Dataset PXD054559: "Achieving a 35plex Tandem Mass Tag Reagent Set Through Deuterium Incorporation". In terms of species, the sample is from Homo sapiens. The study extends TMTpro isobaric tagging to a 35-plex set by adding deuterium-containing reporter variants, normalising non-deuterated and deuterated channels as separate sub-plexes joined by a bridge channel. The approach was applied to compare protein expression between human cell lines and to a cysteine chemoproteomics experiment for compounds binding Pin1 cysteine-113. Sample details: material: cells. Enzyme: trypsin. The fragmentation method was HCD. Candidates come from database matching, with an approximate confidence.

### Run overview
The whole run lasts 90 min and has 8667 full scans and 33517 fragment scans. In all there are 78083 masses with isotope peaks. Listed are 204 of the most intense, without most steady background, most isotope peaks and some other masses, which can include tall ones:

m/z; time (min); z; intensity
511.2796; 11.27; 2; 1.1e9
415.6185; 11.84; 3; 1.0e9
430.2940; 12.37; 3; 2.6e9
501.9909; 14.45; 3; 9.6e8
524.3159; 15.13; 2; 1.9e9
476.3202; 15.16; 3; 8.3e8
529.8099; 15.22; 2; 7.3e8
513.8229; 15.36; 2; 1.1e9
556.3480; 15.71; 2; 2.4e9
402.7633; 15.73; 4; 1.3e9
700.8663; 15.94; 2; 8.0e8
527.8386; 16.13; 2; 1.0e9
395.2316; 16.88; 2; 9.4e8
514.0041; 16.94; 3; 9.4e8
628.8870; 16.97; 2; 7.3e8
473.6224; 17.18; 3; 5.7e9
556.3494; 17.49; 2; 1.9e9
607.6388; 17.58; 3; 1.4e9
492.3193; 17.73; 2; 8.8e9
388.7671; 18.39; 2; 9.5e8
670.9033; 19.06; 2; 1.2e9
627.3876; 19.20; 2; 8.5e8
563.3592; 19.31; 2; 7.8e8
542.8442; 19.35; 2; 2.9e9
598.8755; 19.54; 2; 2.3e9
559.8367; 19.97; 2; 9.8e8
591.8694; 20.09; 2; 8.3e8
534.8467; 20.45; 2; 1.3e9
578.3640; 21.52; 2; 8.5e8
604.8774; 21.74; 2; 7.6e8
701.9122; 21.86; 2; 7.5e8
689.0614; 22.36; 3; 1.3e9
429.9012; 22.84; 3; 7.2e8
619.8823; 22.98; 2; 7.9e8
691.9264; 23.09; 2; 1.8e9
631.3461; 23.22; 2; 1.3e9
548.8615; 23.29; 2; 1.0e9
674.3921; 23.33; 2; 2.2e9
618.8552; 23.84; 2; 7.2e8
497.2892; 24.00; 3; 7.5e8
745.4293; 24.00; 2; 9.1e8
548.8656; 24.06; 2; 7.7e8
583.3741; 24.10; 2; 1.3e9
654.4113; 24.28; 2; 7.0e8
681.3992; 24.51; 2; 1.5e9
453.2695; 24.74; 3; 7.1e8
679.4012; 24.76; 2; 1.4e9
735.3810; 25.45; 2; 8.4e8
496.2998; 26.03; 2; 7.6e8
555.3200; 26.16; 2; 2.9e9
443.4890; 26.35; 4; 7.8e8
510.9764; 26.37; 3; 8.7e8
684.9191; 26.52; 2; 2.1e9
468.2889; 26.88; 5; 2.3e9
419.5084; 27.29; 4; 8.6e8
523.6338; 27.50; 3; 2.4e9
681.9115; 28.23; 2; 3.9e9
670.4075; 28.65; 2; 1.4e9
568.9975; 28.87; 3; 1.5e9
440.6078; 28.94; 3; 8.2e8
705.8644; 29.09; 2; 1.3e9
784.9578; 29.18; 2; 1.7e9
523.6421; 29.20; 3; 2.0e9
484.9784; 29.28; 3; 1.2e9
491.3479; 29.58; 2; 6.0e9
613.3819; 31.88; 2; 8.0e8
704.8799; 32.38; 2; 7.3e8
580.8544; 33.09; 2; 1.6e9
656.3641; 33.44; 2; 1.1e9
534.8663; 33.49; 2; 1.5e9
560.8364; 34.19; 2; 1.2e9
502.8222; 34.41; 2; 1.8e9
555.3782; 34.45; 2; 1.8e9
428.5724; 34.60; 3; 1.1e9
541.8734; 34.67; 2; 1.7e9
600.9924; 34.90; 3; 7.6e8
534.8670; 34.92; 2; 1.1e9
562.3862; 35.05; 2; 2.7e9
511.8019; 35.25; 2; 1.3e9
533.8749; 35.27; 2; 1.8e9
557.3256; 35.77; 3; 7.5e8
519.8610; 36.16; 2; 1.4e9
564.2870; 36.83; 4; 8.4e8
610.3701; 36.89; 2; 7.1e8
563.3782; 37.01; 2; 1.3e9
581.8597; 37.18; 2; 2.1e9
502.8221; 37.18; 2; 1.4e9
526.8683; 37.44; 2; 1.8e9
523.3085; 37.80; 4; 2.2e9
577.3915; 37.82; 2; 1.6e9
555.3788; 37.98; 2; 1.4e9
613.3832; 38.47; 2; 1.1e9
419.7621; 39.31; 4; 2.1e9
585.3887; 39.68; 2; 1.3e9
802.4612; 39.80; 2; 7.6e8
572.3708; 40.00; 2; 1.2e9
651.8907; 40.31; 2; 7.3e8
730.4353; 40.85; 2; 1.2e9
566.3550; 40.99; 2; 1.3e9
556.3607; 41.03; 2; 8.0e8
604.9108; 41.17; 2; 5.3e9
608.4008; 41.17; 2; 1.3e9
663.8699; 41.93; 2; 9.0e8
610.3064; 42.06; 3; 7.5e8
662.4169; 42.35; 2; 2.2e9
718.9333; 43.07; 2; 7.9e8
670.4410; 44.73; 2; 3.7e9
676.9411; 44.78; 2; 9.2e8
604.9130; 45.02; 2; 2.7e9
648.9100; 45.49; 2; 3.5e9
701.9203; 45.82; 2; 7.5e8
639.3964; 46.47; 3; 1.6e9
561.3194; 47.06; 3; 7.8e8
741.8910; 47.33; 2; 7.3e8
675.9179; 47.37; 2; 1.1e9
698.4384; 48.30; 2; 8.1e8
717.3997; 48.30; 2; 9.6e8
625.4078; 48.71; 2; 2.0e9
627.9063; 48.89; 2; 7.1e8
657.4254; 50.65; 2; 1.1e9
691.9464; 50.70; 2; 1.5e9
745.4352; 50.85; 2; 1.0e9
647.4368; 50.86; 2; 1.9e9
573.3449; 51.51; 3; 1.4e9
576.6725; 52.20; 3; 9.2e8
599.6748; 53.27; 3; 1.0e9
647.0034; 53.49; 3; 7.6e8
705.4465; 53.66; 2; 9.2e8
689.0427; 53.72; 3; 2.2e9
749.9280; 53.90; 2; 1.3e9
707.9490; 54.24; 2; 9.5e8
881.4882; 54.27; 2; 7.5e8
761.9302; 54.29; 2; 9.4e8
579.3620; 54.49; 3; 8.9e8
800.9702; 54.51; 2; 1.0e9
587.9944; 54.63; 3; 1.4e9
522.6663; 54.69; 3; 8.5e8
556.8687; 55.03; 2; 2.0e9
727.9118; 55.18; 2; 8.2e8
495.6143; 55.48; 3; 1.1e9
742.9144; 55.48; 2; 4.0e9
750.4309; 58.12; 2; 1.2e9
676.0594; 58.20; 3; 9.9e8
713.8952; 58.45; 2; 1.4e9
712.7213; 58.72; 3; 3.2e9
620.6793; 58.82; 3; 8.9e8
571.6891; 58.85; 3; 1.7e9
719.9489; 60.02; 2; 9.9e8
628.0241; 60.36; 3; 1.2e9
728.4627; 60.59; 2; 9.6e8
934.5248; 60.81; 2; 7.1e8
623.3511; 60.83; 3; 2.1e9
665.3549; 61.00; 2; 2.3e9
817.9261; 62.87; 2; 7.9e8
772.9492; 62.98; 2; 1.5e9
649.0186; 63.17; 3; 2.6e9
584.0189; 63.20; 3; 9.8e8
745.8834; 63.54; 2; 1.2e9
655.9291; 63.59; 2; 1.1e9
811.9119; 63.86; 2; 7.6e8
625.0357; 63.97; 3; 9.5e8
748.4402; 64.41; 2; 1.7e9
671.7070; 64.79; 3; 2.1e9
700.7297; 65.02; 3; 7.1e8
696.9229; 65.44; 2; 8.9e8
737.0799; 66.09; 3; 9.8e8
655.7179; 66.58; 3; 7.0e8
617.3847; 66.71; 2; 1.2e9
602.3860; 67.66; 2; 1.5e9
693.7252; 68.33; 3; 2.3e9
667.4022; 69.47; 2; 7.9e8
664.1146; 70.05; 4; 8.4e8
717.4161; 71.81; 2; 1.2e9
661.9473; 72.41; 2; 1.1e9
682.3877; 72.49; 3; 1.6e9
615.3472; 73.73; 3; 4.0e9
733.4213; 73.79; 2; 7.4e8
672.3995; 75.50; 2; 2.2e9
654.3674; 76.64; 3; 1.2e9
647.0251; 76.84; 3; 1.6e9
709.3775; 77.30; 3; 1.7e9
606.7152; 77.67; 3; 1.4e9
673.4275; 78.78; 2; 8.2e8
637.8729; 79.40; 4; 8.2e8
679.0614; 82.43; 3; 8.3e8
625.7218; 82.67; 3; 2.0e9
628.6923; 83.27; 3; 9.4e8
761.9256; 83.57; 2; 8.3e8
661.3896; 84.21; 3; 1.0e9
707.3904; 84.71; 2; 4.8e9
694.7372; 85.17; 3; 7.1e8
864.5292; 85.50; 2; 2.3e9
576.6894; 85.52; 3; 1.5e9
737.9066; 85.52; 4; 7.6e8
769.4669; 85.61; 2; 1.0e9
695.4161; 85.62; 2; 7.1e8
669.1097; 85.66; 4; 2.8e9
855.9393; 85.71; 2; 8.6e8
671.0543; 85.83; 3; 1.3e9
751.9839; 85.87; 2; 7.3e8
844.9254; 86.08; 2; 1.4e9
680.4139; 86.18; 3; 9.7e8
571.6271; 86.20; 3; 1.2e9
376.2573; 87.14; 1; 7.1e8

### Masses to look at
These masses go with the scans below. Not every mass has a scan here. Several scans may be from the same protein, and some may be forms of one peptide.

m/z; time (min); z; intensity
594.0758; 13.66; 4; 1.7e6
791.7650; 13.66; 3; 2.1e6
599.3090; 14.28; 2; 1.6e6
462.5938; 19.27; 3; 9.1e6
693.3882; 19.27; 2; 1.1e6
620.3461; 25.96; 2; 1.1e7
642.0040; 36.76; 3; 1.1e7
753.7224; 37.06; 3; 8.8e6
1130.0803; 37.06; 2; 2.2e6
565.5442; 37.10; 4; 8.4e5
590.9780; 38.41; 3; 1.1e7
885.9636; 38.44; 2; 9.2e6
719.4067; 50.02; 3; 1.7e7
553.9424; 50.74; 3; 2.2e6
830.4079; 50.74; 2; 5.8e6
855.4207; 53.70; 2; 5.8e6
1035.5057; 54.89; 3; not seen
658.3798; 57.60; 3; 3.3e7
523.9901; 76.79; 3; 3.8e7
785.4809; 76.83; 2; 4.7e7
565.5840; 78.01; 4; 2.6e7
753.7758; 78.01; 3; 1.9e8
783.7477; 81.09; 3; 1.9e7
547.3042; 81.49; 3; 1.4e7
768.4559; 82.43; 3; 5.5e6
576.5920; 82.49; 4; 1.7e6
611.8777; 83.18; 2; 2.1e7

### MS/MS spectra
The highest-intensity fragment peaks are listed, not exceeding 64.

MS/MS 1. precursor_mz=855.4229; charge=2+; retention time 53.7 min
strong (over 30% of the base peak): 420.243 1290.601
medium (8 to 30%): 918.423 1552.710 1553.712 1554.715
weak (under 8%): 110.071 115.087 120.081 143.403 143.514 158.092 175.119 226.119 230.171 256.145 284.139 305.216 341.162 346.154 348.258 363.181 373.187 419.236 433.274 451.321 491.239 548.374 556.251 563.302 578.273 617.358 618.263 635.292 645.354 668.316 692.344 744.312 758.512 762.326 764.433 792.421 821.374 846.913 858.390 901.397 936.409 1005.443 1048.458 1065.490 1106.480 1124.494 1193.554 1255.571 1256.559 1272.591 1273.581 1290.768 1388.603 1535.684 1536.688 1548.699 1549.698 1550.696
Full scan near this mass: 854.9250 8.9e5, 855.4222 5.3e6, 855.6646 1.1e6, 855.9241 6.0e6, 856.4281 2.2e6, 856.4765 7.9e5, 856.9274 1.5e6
Ion assignments:
120.08 imm(F)
158.09 y1-NH3
175.12 y1
226.12 internal PQ
256.15 internal PW-CO
284.14 internal PW
305.22 intact tag
341.16 internal PWG
346.15 y3-NH3
363.18 y3
373.19 internal PQF
420.24 b1
491.24 y4
556.25 internal PWGSQ
578.27 y5
617.36 a3
618.26 y6-NH3
635.29 y6
645.35 b3
792.42 b4
821.37 y7
846.91 prec-NH3 2+
901.40 y8-NH3
918.42 y8
1048.46 y9-NH3
1065.49 y9
1193.55 y10
1272.59 y11-H2O
1273.58 y11-NH3
1290.60 y11
ID: [TMTpro]-DPQFPWGSQGMR, very high

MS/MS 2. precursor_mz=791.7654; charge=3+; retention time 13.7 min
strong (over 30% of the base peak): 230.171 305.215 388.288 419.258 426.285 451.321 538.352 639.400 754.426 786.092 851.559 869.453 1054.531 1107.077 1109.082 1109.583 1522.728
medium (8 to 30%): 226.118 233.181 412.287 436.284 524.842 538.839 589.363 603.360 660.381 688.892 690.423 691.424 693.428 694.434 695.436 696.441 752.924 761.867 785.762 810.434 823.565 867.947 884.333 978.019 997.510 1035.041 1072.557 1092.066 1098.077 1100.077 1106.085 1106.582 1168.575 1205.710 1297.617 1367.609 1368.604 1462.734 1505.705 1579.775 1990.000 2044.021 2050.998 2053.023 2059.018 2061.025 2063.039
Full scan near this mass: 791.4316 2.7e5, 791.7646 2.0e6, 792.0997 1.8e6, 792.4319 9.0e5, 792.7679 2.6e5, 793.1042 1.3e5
Ion assignments:
226.12 internal PQ
305.22 intact tag
419.26 b1
426.29 b2 2+
451.32 y1
538.35 y2
538.84 b4 2+
603.36 b5 2+
639.40 y3
660.38 b6 2+
688.89 b7 2+
752.92 b8 2+
754.43 y4
761.87 y11 2+
785.76 prec-H2O 3+
786.09 prec-NH3 3+
810.43 b9 2+
823.57 a2
851.56 b2
867.95 b10 2+
869.45 y5
978.02 y12 2+
997.51 y6
1054.53 y7
1168.58 y8
1205.71 b5
1297.62 y9
1505.71 y11-NH3
1522.73 y11
ID: [TMTpro]-NK[TMTpro]PQENGQDDTSK[TMTpro], very high

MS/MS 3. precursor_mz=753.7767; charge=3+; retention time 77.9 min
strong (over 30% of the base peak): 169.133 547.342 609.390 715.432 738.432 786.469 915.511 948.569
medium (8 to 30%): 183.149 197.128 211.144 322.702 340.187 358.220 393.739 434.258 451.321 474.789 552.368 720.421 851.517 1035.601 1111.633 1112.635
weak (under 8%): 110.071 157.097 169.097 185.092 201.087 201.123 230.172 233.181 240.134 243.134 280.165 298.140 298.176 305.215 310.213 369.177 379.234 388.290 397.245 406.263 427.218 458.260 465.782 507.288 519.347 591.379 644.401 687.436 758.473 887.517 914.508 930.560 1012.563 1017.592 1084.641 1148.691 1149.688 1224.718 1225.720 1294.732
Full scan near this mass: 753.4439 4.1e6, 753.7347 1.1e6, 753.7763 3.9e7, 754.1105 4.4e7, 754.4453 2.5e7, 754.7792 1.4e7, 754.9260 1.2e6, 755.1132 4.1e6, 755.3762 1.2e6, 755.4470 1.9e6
Ion assignments:
157.10 internal SP-CO
169.10 internal PA
169.13 internal PV-CO
183.15 internal LP-CO
185.09 internal SP
197.13 internal PV
201.09 internal AE
201.12 internal LS
211.14 internal LP
240.13 internal PAA
243.13 internal LE
280.17 internal LSP-H2O
298.14 internal AEP
298.18 internal LSP
305.22 intact tag
310.21 internal PVL
340.19 internal PLE
369.18 internal PAAE
397.25 internal PVLS
406.26 a1
427.22 internal SPLE
434.26 b1
451.32 y1
465.78 y6-H2O 2+
474.79 y6 2+
519.35 a2
547.34 b2
552.37 y2
591.38 y3-H2O
609.39 y3
687.44 a4
715.43 b4
720.42 y4-H2O
738.43 y4
758.47 a5
786.47 b5
851.52 y5
887.52 a6
915.51 b6
930.56 y6-H2O
948.57 y6
1012.56 b7
1017.59 y7-H2O
1035.60 y7
1111.63 b8
1112.64 b8 isotope
1148.69 y8
1224.72 b9
ID: [TMTpro]-ELPAAEPVLSPLEGTK[TMTpro], very high

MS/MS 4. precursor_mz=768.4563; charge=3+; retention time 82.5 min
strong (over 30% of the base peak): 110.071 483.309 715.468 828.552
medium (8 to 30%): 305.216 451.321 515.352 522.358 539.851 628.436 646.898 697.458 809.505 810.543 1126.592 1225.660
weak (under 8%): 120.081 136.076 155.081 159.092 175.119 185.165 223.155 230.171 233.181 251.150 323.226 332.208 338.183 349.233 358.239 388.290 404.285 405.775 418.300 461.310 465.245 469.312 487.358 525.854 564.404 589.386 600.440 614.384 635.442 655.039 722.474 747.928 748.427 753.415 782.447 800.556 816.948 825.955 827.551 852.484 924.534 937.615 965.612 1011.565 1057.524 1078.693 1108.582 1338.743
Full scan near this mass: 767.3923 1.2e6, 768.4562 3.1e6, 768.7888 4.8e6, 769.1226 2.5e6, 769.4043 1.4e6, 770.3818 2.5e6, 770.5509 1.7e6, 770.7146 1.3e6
Ion assignments:
110.07 imm(H)
223.16 internal LH-CO
251.15 internal LH
305.22 intact tag
338.18 internal SLH
451.32 y1
465.25 internal HLVD
483.31 b6 2+
487.36 a2
515.35 b2
522.36 y2
539.85 b7 2+
589.39 b8 2+
600.44 a3
628.44 b3
635.44 y3
646.90 b9 2+
697.46 b4-H2O
715.47 b4
722.47 y4
747.93 b11 2+
748.43 b11 2+ isotope
800.56 a5
809.51 y5
810.54 b5-H2O
825.96 b13-H2O 2+
828.55 b5
924.53 y6
937.62 a6
965.61 b6
1011.57 y7
1078.69 b7
1108.58 y8-H2O
1126.59 y8
1225.66 y9
1338.74 y10
ID: [TMTpro]-PLISLHLVDSDSSLAK[TMTpro], very high

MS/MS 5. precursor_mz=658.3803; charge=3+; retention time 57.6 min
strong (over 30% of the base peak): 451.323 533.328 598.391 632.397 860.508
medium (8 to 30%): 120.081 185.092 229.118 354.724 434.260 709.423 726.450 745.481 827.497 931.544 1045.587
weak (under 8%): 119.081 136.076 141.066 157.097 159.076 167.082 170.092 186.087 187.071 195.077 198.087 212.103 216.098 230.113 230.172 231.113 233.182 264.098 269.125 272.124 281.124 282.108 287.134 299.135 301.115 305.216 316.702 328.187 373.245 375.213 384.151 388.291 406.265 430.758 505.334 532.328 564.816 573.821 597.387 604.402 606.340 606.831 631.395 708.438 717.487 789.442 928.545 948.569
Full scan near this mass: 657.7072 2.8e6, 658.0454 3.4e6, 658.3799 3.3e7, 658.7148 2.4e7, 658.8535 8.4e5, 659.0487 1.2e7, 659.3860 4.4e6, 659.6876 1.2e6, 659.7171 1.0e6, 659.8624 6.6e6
Ion assignments:
120.08 imm(F)
159.08 internal DA-CO
186.09 internal AN
187.07 internal DA
198.09 internal NT-H2O
212.10 internal TQ-H2O
216.10 internal NT
229.12 internal LD
230.11 internal TQ
269.13 internal ANT-H2O
287.13 internal ANT
301.12 internal DAN
305.22 intact tag
328.19 internal VLD
406.27 a1
434.26 b1
451.32 y1
505.33 a2
533.33 b2
598.39 y2
604.40 a3
632.40 b3
708.44 y3-H2O
709.42 y3-NH3
717.49 a4
726.45 y3
745.48 b4
827.50 y4
860.51 b5
928.55 y5
931.54 b6
1045.59 b7
ID: [TMTpro]-EVVLDANTTQFK[TMTpro], very high

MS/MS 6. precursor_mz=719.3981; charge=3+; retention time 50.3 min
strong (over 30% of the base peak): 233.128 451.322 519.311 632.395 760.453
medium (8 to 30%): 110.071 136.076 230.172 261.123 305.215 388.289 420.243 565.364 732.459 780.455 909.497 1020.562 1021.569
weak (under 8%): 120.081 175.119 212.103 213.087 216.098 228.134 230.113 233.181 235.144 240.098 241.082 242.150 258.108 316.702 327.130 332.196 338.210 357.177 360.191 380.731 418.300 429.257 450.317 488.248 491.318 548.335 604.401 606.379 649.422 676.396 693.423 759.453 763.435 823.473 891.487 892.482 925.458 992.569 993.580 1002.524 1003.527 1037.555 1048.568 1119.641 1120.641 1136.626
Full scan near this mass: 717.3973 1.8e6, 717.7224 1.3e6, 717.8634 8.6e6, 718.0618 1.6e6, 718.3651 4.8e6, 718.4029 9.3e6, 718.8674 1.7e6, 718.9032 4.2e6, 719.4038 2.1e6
Ion assignments:
136.08 imm(Y)
216.10 internal SQ
228.13 internal VQ
230.11 internal QE-CO
233.13 internal PY-CO
240.10 internal QE-H2O
242.15 internal LQ
258.11 internal QE
261.12 internal PY
305.22 intact tag
357.18 internal VQE
360.19 internal PYV
420.24 b1
451.32 y1
488.25 internal QPYV
491.32 a2
519.31 b2
548.34 y2-NH3
565.36 y2
604.40 a3
632.40 b3
676.40 y3-NH3
693.42 y3
732.46 a4
760.45 b4
763.44 y4-NH3
780.46 y4
891.49 y5-H2O
909.50 y5
992.57 a6
1020.56 b6
1021.57 b6 isotope
1037.56 y6
1119.64 b7
1120.64 b7 isotope
1136.63 y7
ID: [TMTpro]-DVLQPYVQESQNK[TMTpro], very high

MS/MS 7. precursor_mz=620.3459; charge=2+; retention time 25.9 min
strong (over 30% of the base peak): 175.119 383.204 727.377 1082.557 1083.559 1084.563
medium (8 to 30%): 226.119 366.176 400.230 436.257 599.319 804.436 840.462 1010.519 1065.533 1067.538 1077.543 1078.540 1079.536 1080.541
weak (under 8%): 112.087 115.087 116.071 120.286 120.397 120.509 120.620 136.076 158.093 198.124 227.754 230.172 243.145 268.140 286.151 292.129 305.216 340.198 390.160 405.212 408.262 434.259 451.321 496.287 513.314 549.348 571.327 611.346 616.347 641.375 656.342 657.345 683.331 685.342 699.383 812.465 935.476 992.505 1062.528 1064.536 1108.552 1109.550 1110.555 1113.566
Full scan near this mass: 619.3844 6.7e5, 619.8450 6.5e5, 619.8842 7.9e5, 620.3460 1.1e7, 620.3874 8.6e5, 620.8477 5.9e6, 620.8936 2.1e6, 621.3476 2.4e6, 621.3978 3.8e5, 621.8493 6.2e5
Ion assignments:
112.09 imm(R-NH3)
136.08 imm(Y)
158.09 y1-NH3
175.12 y1
286.15 y2-NH3
305.22 intact tag
383.20 y3-NH3
400.23 y3
405.21 internal YQI
408.26 a1
436.26 b1
496.29 y4-NH3
513.31 y4
571.33 a2
599.32 b2
611.35 prec-H2O 2+
641.38 y5
699.38 a3
727.38 b3
804.44 y6
812.47 a4
840.46 b4
ID: [TMTpro]-MYQIPQR, very high

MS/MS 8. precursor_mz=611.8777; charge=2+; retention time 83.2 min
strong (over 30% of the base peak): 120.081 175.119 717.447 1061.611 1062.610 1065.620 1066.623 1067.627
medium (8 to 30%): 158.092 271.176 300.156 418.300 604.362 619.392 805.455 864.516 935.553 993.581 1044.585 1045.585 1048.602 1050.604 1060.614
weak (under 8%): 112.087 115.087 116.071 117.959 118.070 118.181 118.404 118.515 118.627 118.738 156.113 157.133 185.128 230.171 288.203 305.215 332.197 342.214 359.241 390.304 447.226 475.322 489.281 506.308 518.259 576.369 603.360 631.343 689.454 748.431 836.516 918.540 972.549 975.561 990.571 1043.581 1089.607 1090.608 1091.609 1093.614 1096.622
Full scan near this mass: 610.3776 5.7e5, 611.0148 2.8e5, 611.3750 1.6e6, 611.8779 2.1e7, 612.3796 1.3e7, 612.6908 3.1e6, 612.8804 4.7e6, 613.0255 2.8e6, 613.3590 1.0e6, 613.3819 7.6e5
Ion assignments:
112.09 imm(R-NH3)
120.08 imm(F)
158.09 y1-NH3
175.12 y1
271.18 y2-NH3
288.20 y2
300.16 internal GEL
305.22 intact tag
332.20 internal LFA
342.21 y3-NH3
359.24 y3
390.30 a1
418.30 b1
447.23 internal GELF
475.32 b2
489.28 y4-NH3
506.31 y4
576.37 a3
603.36 prec-NH3 2+
604.36 b3
619.39 y5
689.45 a4
717.45 b4
748.43 y6
805.46 y7
836.52 a5
864.52 b5
935.55 b6
ID: [TMTpro]-IGELFALR, very high

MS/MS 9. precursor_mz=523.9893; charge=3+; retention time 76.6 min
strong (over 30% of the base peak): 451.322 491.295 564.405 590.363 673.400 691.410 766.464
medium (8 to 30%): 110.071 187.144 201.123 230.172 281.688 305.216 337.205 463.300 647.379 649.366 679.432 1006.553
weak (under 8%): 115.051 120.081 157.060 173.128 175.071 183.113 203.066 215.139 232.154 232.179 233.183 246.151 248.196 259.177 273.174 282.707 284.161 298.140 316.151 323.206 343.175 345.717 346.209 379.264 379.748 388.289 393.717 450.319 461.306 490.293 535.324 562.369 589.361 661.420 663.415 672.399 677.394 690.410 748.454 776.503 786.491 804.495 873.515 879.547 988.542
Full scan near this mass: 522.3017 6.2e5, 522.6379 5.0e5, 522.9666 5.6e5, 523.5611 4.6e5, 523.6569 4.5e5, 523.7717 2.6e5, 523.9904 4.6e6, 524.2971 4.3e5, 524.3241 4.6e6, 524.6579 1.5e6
Ion assignments:
173.13 internal VT-CO
175.07 internal SD-CO
183.11 internal VT-H2O
187.14 internal TI-CO
201.12 internal VT
203.07 internal SD
215.14 internal TI
282.71 y2 2+
298.14 internal ISD-H2O
305.22 intact tag
316.15 internal ISD
451.32 y1
463.30 a1
491.30 b1
562.37 a2
564.41 y2
590.36 b2
661.42 y3-H2O
663.42 a3
673.40 b3-H2O
679.43 y3
691.41 b3
748.45 y4-H2O
766.46 y4
776.50 a4
786.49 b4-H2O
804.50 b4
873.52 b5-H2O
879.55 y5
988.54 b6-H2O
1006.55 b6
ID: [TMTpro]-WVTISDLK[TMTpro], very high

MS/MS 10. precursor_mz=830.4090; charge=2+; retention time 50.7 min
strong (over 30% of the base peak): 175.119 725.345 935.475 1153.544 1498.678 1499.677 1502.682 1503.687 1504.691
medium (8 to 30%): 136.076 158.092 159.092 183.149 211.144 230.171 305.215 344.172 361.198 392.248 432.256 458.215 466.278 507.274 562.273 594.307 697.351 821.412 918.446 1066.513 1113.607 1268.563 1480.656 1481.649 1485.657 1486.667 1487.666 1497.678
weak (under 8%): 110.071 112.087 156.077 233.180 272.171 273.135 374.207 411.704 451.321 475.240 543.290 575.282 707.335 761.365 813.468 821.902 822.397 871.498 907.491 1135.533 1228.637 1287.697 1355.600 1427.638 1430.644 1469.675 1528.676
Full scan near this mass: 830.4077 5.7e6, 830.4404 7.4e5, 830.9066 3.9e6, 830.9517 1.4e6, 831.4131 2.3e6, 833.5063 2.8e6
Ion assignments:
112.09 imm(R-NH3)
136.08 imm(Y)
158.09 y1-NH3
159.09 imm(W)
175.12 y1
183.15 internal PL-CO
211.14 internal PL
305.22 intact tag
344.17 y2-NH3
361.20 y2
374.21 internal PLY
392.25 b1
458.22 y3-NH3
475.24 y3
507.27 b2
562.27 y4
575.28 internal PLYSN
594.31 b3
697.35 a4
707.34 b4-H2O
725.35 b4
761.37 internal PLYSNW
821.90 prec-NH3 2+
822.40 b5
907.49 a6
918.45 y7-NH3
935.48 b6
1066.51 y8
1135.53 y9-H2O
1153.54 y9
1268.56 y10
ID: [TMTpro]-SDSMPLYSNWR, very high

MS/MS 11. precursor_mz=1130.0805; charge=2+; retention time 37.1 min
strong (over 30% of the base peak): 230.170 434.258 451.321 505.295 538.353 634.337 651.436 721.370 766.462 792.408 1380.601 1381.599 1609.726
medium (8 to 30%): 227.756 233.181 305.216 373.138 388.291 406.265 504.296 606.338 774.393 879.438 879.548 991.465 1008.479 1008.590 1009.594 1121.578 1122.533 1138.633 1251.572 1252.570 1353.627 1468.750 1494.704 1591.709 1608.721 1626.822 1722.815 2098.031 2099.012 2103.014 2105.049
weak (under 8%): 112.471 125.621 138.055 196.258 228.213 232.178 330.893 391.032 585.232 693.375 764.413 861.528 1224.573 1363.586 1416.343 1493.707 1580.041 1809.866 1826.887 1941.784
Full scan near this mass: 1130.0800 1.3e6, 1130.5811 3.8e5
Ion assignments:
305.22 intact tag
373.14 internal ENE
406.27 a1
434.26 b1
451.32 y1
505.30 b2
538.35 y2
606.34 a3
634.34 b3
651.44 y3
693.38 a4
721.37 b4
764.41 a5
766.46 y4
774.39 b5-H2O
792.41 b5
861.53 y5-H2O
879.44 b6
879.55 y5
1008.48 b7
1008.59 y6
1121.58 prec-NH3 2+
1122.53 b8
1251.57 b9
1252.57 b9 isotope
1363.59 b10-NH3
1380.60 b10
1381.60 b10 isotope
1493.71 b11
1591.71 b12-NH3
1608.72 b12
ID: [TMTpro]-EAESASENEEIDISK[TMTpro], very high

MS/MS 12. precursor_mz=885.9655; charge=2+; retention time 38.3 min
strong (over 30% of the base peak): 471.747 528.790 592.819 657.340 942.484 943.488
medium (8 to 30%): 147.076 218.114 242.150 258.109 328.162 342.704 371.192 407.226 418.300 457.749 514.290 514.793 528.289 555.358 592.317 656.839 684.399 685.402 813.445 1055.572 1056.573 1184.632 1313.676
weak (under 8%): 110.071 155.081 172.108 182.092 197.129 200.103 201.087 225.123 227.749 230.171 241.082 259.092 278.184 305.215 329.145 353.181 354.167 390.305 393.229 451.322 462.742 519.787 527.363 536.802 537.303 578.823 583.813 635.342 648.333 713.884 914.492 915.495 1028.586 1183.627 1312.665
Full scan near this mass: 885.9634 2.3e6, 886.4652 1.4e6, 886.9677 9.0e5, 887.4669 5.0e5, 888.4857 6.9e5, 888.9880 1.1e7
Ion assignments:
110.07 imm(H)
147.08 y1
200.10 y2-H2O
201.09 y2-NH3
218.11 y2
305.22 intact tag
328.16 y3-H2O
329.15 y3-NH3
353.18 internal EIQ-H2O
371.19 internal EIQ
390.31 a1
418.30 b1
527.36 a2
528.29 b6 2+
555.36 b2
592.32 b7 2+
656.84 b8 2+
684.40 b3
813.45 b4
914.49 a5
915.50 a5 isotope
942.48 b5
943.49 b5 isotope
1055.57 b6
1183.63 b7
1312.67 b8
ID: [TMTpro]-LHEEEIQELQAQ, very high

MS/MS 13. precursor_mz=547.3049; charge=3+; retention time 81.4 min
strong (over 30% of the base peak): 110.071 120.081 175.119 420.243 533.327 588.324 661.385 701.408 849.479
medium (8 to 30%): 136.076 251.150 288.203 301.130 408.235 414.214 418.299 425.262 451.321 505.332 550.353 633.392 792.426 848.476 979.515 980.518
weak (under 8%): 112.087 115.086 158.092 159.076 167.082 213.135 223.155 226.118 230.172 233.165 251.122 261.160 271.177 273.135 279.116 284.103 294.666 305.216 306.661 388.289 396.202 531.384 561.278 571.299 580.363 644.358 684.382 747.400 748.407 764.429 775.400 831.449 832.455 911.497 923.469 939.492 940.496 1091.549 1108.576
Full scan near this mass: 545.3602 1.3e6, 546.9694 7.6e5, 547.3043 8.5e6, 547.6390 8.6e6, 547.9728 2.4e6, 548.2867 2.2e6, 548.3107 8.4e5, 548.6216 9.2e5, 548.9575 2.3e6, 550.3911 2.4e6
Ion assignments:
110.07 imm(H)
112.09 imm(R-NH3)
120.08 imm(F)
136.08 imm(Y)
158.09 y1-NH3
175.12 y1
213.14 y3 2+
223.16 internal HL-CO
233.17 internal FL-CO
251.12 internal MF-CO
251.15 internal HL
261.16 internal FL
271.18 y2-NH3
273.14 internal YH-CO
279.12 internal MF
288.20 y2
294.67 y4 2+
301.13 internal YH
305.22 intact tag
408.24 y3-NH3
414.21 internal LYH
420.24 b1
425.26 y3
505.33 a2
533.33 b2
561.28 internal FLYH
571.30 y4-NH3
588.32 y4
633.39 a3
644.36 b3-NH3
661.39 b3
684.38 y5-NH3
701.41 y5
764.43 a4
775.40 b4-NH3
792.43 b4
831.45 y6-NH3
848.48 y6
911.50 a5
939.49 b5
979.52 y7
ID: [TMTpro]-DLQMFLYHLR, very high

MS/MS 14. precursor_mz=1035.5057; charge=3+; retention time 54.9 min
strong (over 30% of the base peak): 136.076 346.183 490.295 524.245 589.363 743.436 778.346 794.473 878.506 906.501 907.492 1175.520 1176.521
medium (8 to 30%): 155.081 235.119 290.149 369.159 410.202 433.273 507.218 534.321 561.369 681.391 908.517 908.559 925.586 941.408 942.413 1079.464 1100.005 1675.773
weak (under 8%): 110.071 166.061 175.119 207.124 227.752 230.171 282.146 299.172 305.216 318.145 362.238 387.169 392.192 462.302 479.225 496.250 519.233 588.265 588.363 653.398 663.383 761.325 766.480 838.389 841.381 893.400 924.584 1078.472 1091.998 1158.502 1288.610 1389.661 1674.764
Ion assignments:
110.07 imm(H)
136.08 imm(Y)
155.08 internal PG
175.12 y1
207.12 internal PH-CO
235.12 internal PH
282.15 internal PPS
305.22 intact tag
318.15 internal PGY
346.18 y3
362.24 b1
387.17 internal PGMT
410.20 internal PPSQ
462.30 a2
490.30 b2
524.25 internal PPSQN
561.37 a3
588.27 y10 2+
589.36 b3
743.44 b5
761.33 y7-NH3
778.35 y7
878.51 a6
906.50 b6
941.41 y8
942.41 y8 isotope
1078.47 y9
1158.50 y10-NH3
1175.52 y10
1176.52 y10 isotope
1288.61 y11
1389.66 y12
1674.76 y15
1675.77 y15 isotope
ID: [TMTpro]-GQVPGYPPSQNPGMTLPHYPYGDGNR with an M+1 precursor, low; alternatively [TMTpro]-GQVPGYPPSQN[Deamidated]PGMTLPHYPYGDGNR, very low; alternatively [TMTpro]-GQVPGYPPSQ[Deamidated]NPGMTLPHYPYGDGNR, very low

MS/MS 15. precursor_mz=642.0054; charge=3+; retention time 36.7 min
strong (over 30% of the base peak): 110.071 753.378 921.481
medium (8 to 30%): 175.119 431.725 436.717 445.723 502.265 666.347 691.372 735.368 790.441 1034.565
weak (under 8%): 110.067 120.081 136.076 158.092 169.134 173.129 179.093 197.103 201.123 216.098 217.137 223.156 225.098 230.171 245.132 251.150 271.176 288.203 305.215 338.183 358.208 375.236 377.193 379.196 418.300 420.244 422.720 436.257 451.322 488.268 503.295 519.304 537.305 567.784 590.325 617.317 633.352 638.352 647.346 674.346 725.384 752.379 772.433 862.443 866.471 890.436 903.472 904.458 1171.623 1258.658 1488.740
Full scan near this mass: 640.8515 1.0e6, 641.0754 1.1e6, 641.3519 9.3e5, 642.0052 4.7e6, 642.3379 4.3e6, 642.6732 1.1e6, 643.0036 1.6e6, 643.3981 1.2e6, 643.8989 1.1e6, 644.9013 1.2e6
Ion assignments:
110.07 imm(H)
158.09 y1-NH3
173.13 internal VT-CO
175.12 y1
197.10 internal SH-CO
201.12 internal VT
216.10 internal SQ
217.14 internal LM-CO
223.16 internal HL-CO
225.10 internal SH
245.13 internal LM
251.15 internal HL
271.18 y2-NH3
288.20 y2
305.22 intact tag
338.18 internal SHL
358.21 y3-NH3
375.24 y3
436.26 b1
436.72 b5-H2O 2+
445.72 b5 2+
502.27 b6 2+
503.30 y4
537.31 b2
567.78 b7 2+
590.33 y5
617.32 b8 2+
638.35 a3
666.35 b3
674.35 y6-NH3
691.37 y6
725.38 a4
735.37 b4-H2O
753.38 b4
772.43 y7-H2O
790.44 y7
862.44 a5
890.44 b5
903.47 y8-H2O
904.46 y8-NH3
921.48 y8
1034.57 y9
1171.62 y10
1258.66 y11
1488.74 y13
ID: [TMTpro]-MTESHLMVTSQSLR, very high

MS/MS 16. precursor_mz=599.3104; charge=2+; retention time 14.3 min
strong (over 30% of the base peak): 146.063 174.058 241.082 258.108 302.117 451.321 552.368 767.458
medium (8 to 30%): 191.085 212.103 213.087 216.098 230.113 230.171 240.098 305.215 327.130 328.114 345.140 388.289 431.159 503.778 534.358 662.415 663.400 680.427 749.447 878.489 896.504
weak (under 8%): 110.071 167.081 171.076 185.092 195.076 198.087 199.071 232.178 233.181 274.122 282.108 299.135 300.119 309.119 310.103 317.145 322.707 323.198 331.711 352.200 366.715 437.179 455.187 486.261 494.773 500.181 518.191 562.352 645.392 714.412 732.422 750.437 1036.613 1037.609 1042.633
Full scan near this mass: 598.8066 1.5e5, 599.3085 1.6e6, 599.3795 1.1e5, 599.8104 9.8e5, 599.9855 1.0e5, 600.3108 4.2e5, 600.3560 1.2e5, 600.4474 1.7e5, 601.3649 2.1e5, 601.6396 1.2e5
Ion assignments:
146.06 a1
174.06 b1
198.09 internal SQ-H2O
212.10 internal QT-H2O
216.10 internal SQ
230.11 internal QT
240.10 internal QE-H2O
258.11 internal QE
274.12 a2
299.14 internal SQT-H2O
302.12 b2
305.22 intact tag
317.15 internal SQT
327.13 internal QES-H2O
345.14 internal QES
431.16 b3
451.32 y1
500.18 b4-H2O
503.78 y6-H2O 2+
518.19 b4
534.36 y2-H2O
552.37 y2
662.42 y3-H2O
663.40 y3-NH3
680.43 y3
749.45 y4-H2O
750.44 y4-NH3
767.46 y4
878.49 y5-H2O
896.50 y5
ID: [Acetyl]-MQESQTK[TMTpro], very high

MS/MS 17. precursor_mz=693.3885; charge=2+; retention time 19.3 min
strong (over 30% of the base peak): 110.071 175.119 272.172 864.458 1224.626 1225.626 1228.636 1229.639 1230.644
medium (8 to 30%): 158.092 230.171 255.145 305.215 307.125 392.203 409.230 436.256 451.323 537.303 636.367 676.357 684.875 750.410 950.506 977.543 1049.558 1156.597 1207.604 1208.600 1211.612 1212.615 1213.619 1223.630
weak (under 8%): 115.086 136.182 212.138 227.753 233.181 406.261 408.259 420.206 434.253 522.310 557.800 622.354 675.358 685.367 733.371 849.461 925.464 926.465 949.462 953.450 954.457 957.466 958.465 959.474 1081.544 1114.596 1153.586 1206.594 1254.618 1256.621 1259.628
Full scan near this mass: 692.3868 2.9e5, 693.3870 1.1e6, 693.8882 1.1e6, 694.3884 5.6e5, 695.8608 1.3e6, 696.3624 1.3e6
Ion assignments:
110.07 imm(H)
158.09 y1-NH3
175.12 y1
255.15 y2-NH3
272.17 y2
305.22 intact tag
392.20 y3-NH3
408.26 a1
409.23 y3
436.26 b1
522.31 y4
537.30 b2
557.80 b7 2+
636.37 b3
684.88 prec-NH3 2+
733.37 y6-NH3
750.41 b4
849.46 y7
864.46 b5
950.51 y8
977.54 b6
1114.60 b7
ID: [TMTpro]-MTVNNLHPR, very high

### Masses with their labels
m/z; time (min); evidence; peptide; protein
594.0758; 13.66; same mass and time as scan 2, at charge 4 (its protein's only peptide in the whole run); [TMTpro]-NK[TMTpro]PQENGQDDTSK[TMTpro]; PCGF5 (rests on one peptide)
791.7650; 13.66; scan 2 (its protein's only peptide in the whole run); [TMTpro]-NK[TMTpro]PQENGQDDTSK[TMTpro]; PCGF5 (rests on one peptide)
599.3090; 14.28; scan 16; [Acetyl]-MQESQTK[TMTpro]; ARFGEF2
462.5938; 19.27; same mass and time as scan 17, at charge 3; [TMTpro]-MTVNNLHPR; POLDIP3
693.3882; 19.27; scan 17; [TMTpro]-MTVNNLHPR; POLDIP3
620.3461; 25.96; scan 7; [TMTpro]-MYQIPQR; KIF1B
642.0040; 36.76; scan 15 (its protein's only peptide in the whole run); [TMTpro]-MTESHLMVTSQSLR; APPL2 (rests on one peptide)
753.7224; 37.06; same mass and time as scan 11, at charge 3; [TMTpro]-EAESASENEEIDISK[TMTpro]; FRYL
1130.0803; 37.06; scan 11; [TMTpro]-EAESASENEEIDISK[TMTpro]; FRYL
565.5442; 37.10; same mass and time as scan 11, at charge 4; [TMTpro]-EAESASENEEIDISK[TMTpro]; FRYL
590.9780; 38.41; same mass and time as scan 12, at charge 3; [TMTpro]-LHEEEIQELQAQ; VIM
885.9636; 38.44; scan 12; [TMTpro]-LHEEEIQELQAQ; VIM
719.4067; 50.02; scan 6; [TMTpro]-DVLQPYVQESQNK[TMTpro]; STEAP3
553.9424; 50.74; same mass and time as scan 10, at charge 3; [TMTpro]-SDSMPLYSNWR; FRYL
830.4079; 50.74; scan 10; [TMTpro]-SDSMPLYSNWR; FRYL
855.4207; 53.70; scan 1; [TMTpro]-DPQFPWGSQGMR; KIF1B
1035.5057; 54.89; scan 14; [TMTpro]-GQVPGYPPSQNPGMTLPHYPYGDGNR with an M+1 precursor (uncertain); BAG4, if the peptide is right
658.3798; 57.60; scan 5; [TMTpro]-EVVLDANTTQFK[TMTpro]; PLCB3
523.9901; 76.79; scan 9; [TMTpro]-WVTISDLK[TMTpro]; KIF1B
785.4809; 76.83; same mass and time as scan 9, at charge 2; [TMTpro]-WVTISDLK[TMTpro]; KIF1B
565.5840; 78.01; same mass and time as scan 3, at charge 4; [TMTpro]-ELPAAEPVLSPLEGTK[TMTpro]; POLDIP3
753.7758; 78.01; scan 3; [TMTpro]-ELPAAEPVLSPLEGTK[TMTpro]; POLDIP3
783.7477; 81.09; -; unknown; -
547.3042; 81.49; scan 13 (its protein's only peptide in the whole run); [TMTpro]-DLQMFLYHLR; SLC12A7 (rests on one peptide)
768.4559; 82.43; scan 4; [TMTpro]-PLISLHLVDSDSSLAK[TMTpro]; STEAP3
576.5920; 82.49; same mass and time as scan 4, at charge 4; [TMTpro]-PLISLHLVDSDSSLAK[TMTpro]; STEAP3
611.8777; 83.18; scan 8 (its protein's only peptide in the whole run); [TMTpro]-IGELFALR; RMND1 (rests on one peptide)

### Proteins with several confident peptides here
- Scans 1, 7 and 9: 3 peptides of Isoform 3 of Kinesin-like protein KIF1B (KIF1B, O60333-3). These scans cover residues 714-720, 729-736 and 1015-1026 of its 1153 residues.
- Scans 3 and 17: 2 peptides of Polymerase delta-interacting protein 3 (POLDIP3, Q9BY77). These scans cover residues 266-290 of its 421 residues.
- Scans 4 and 6: 2 peptides of Metalloreductase STEAP3 (STEAP3, Q658P3). These scans cover residues 8-23 and 234-246 of its 488 residues.
- Scans 10 and 11: 2 peptides of Protein furry homolog-like (FRYL, O94915). These scans cover residues 1545-1555 and 2881-2895 of its 3013 residues.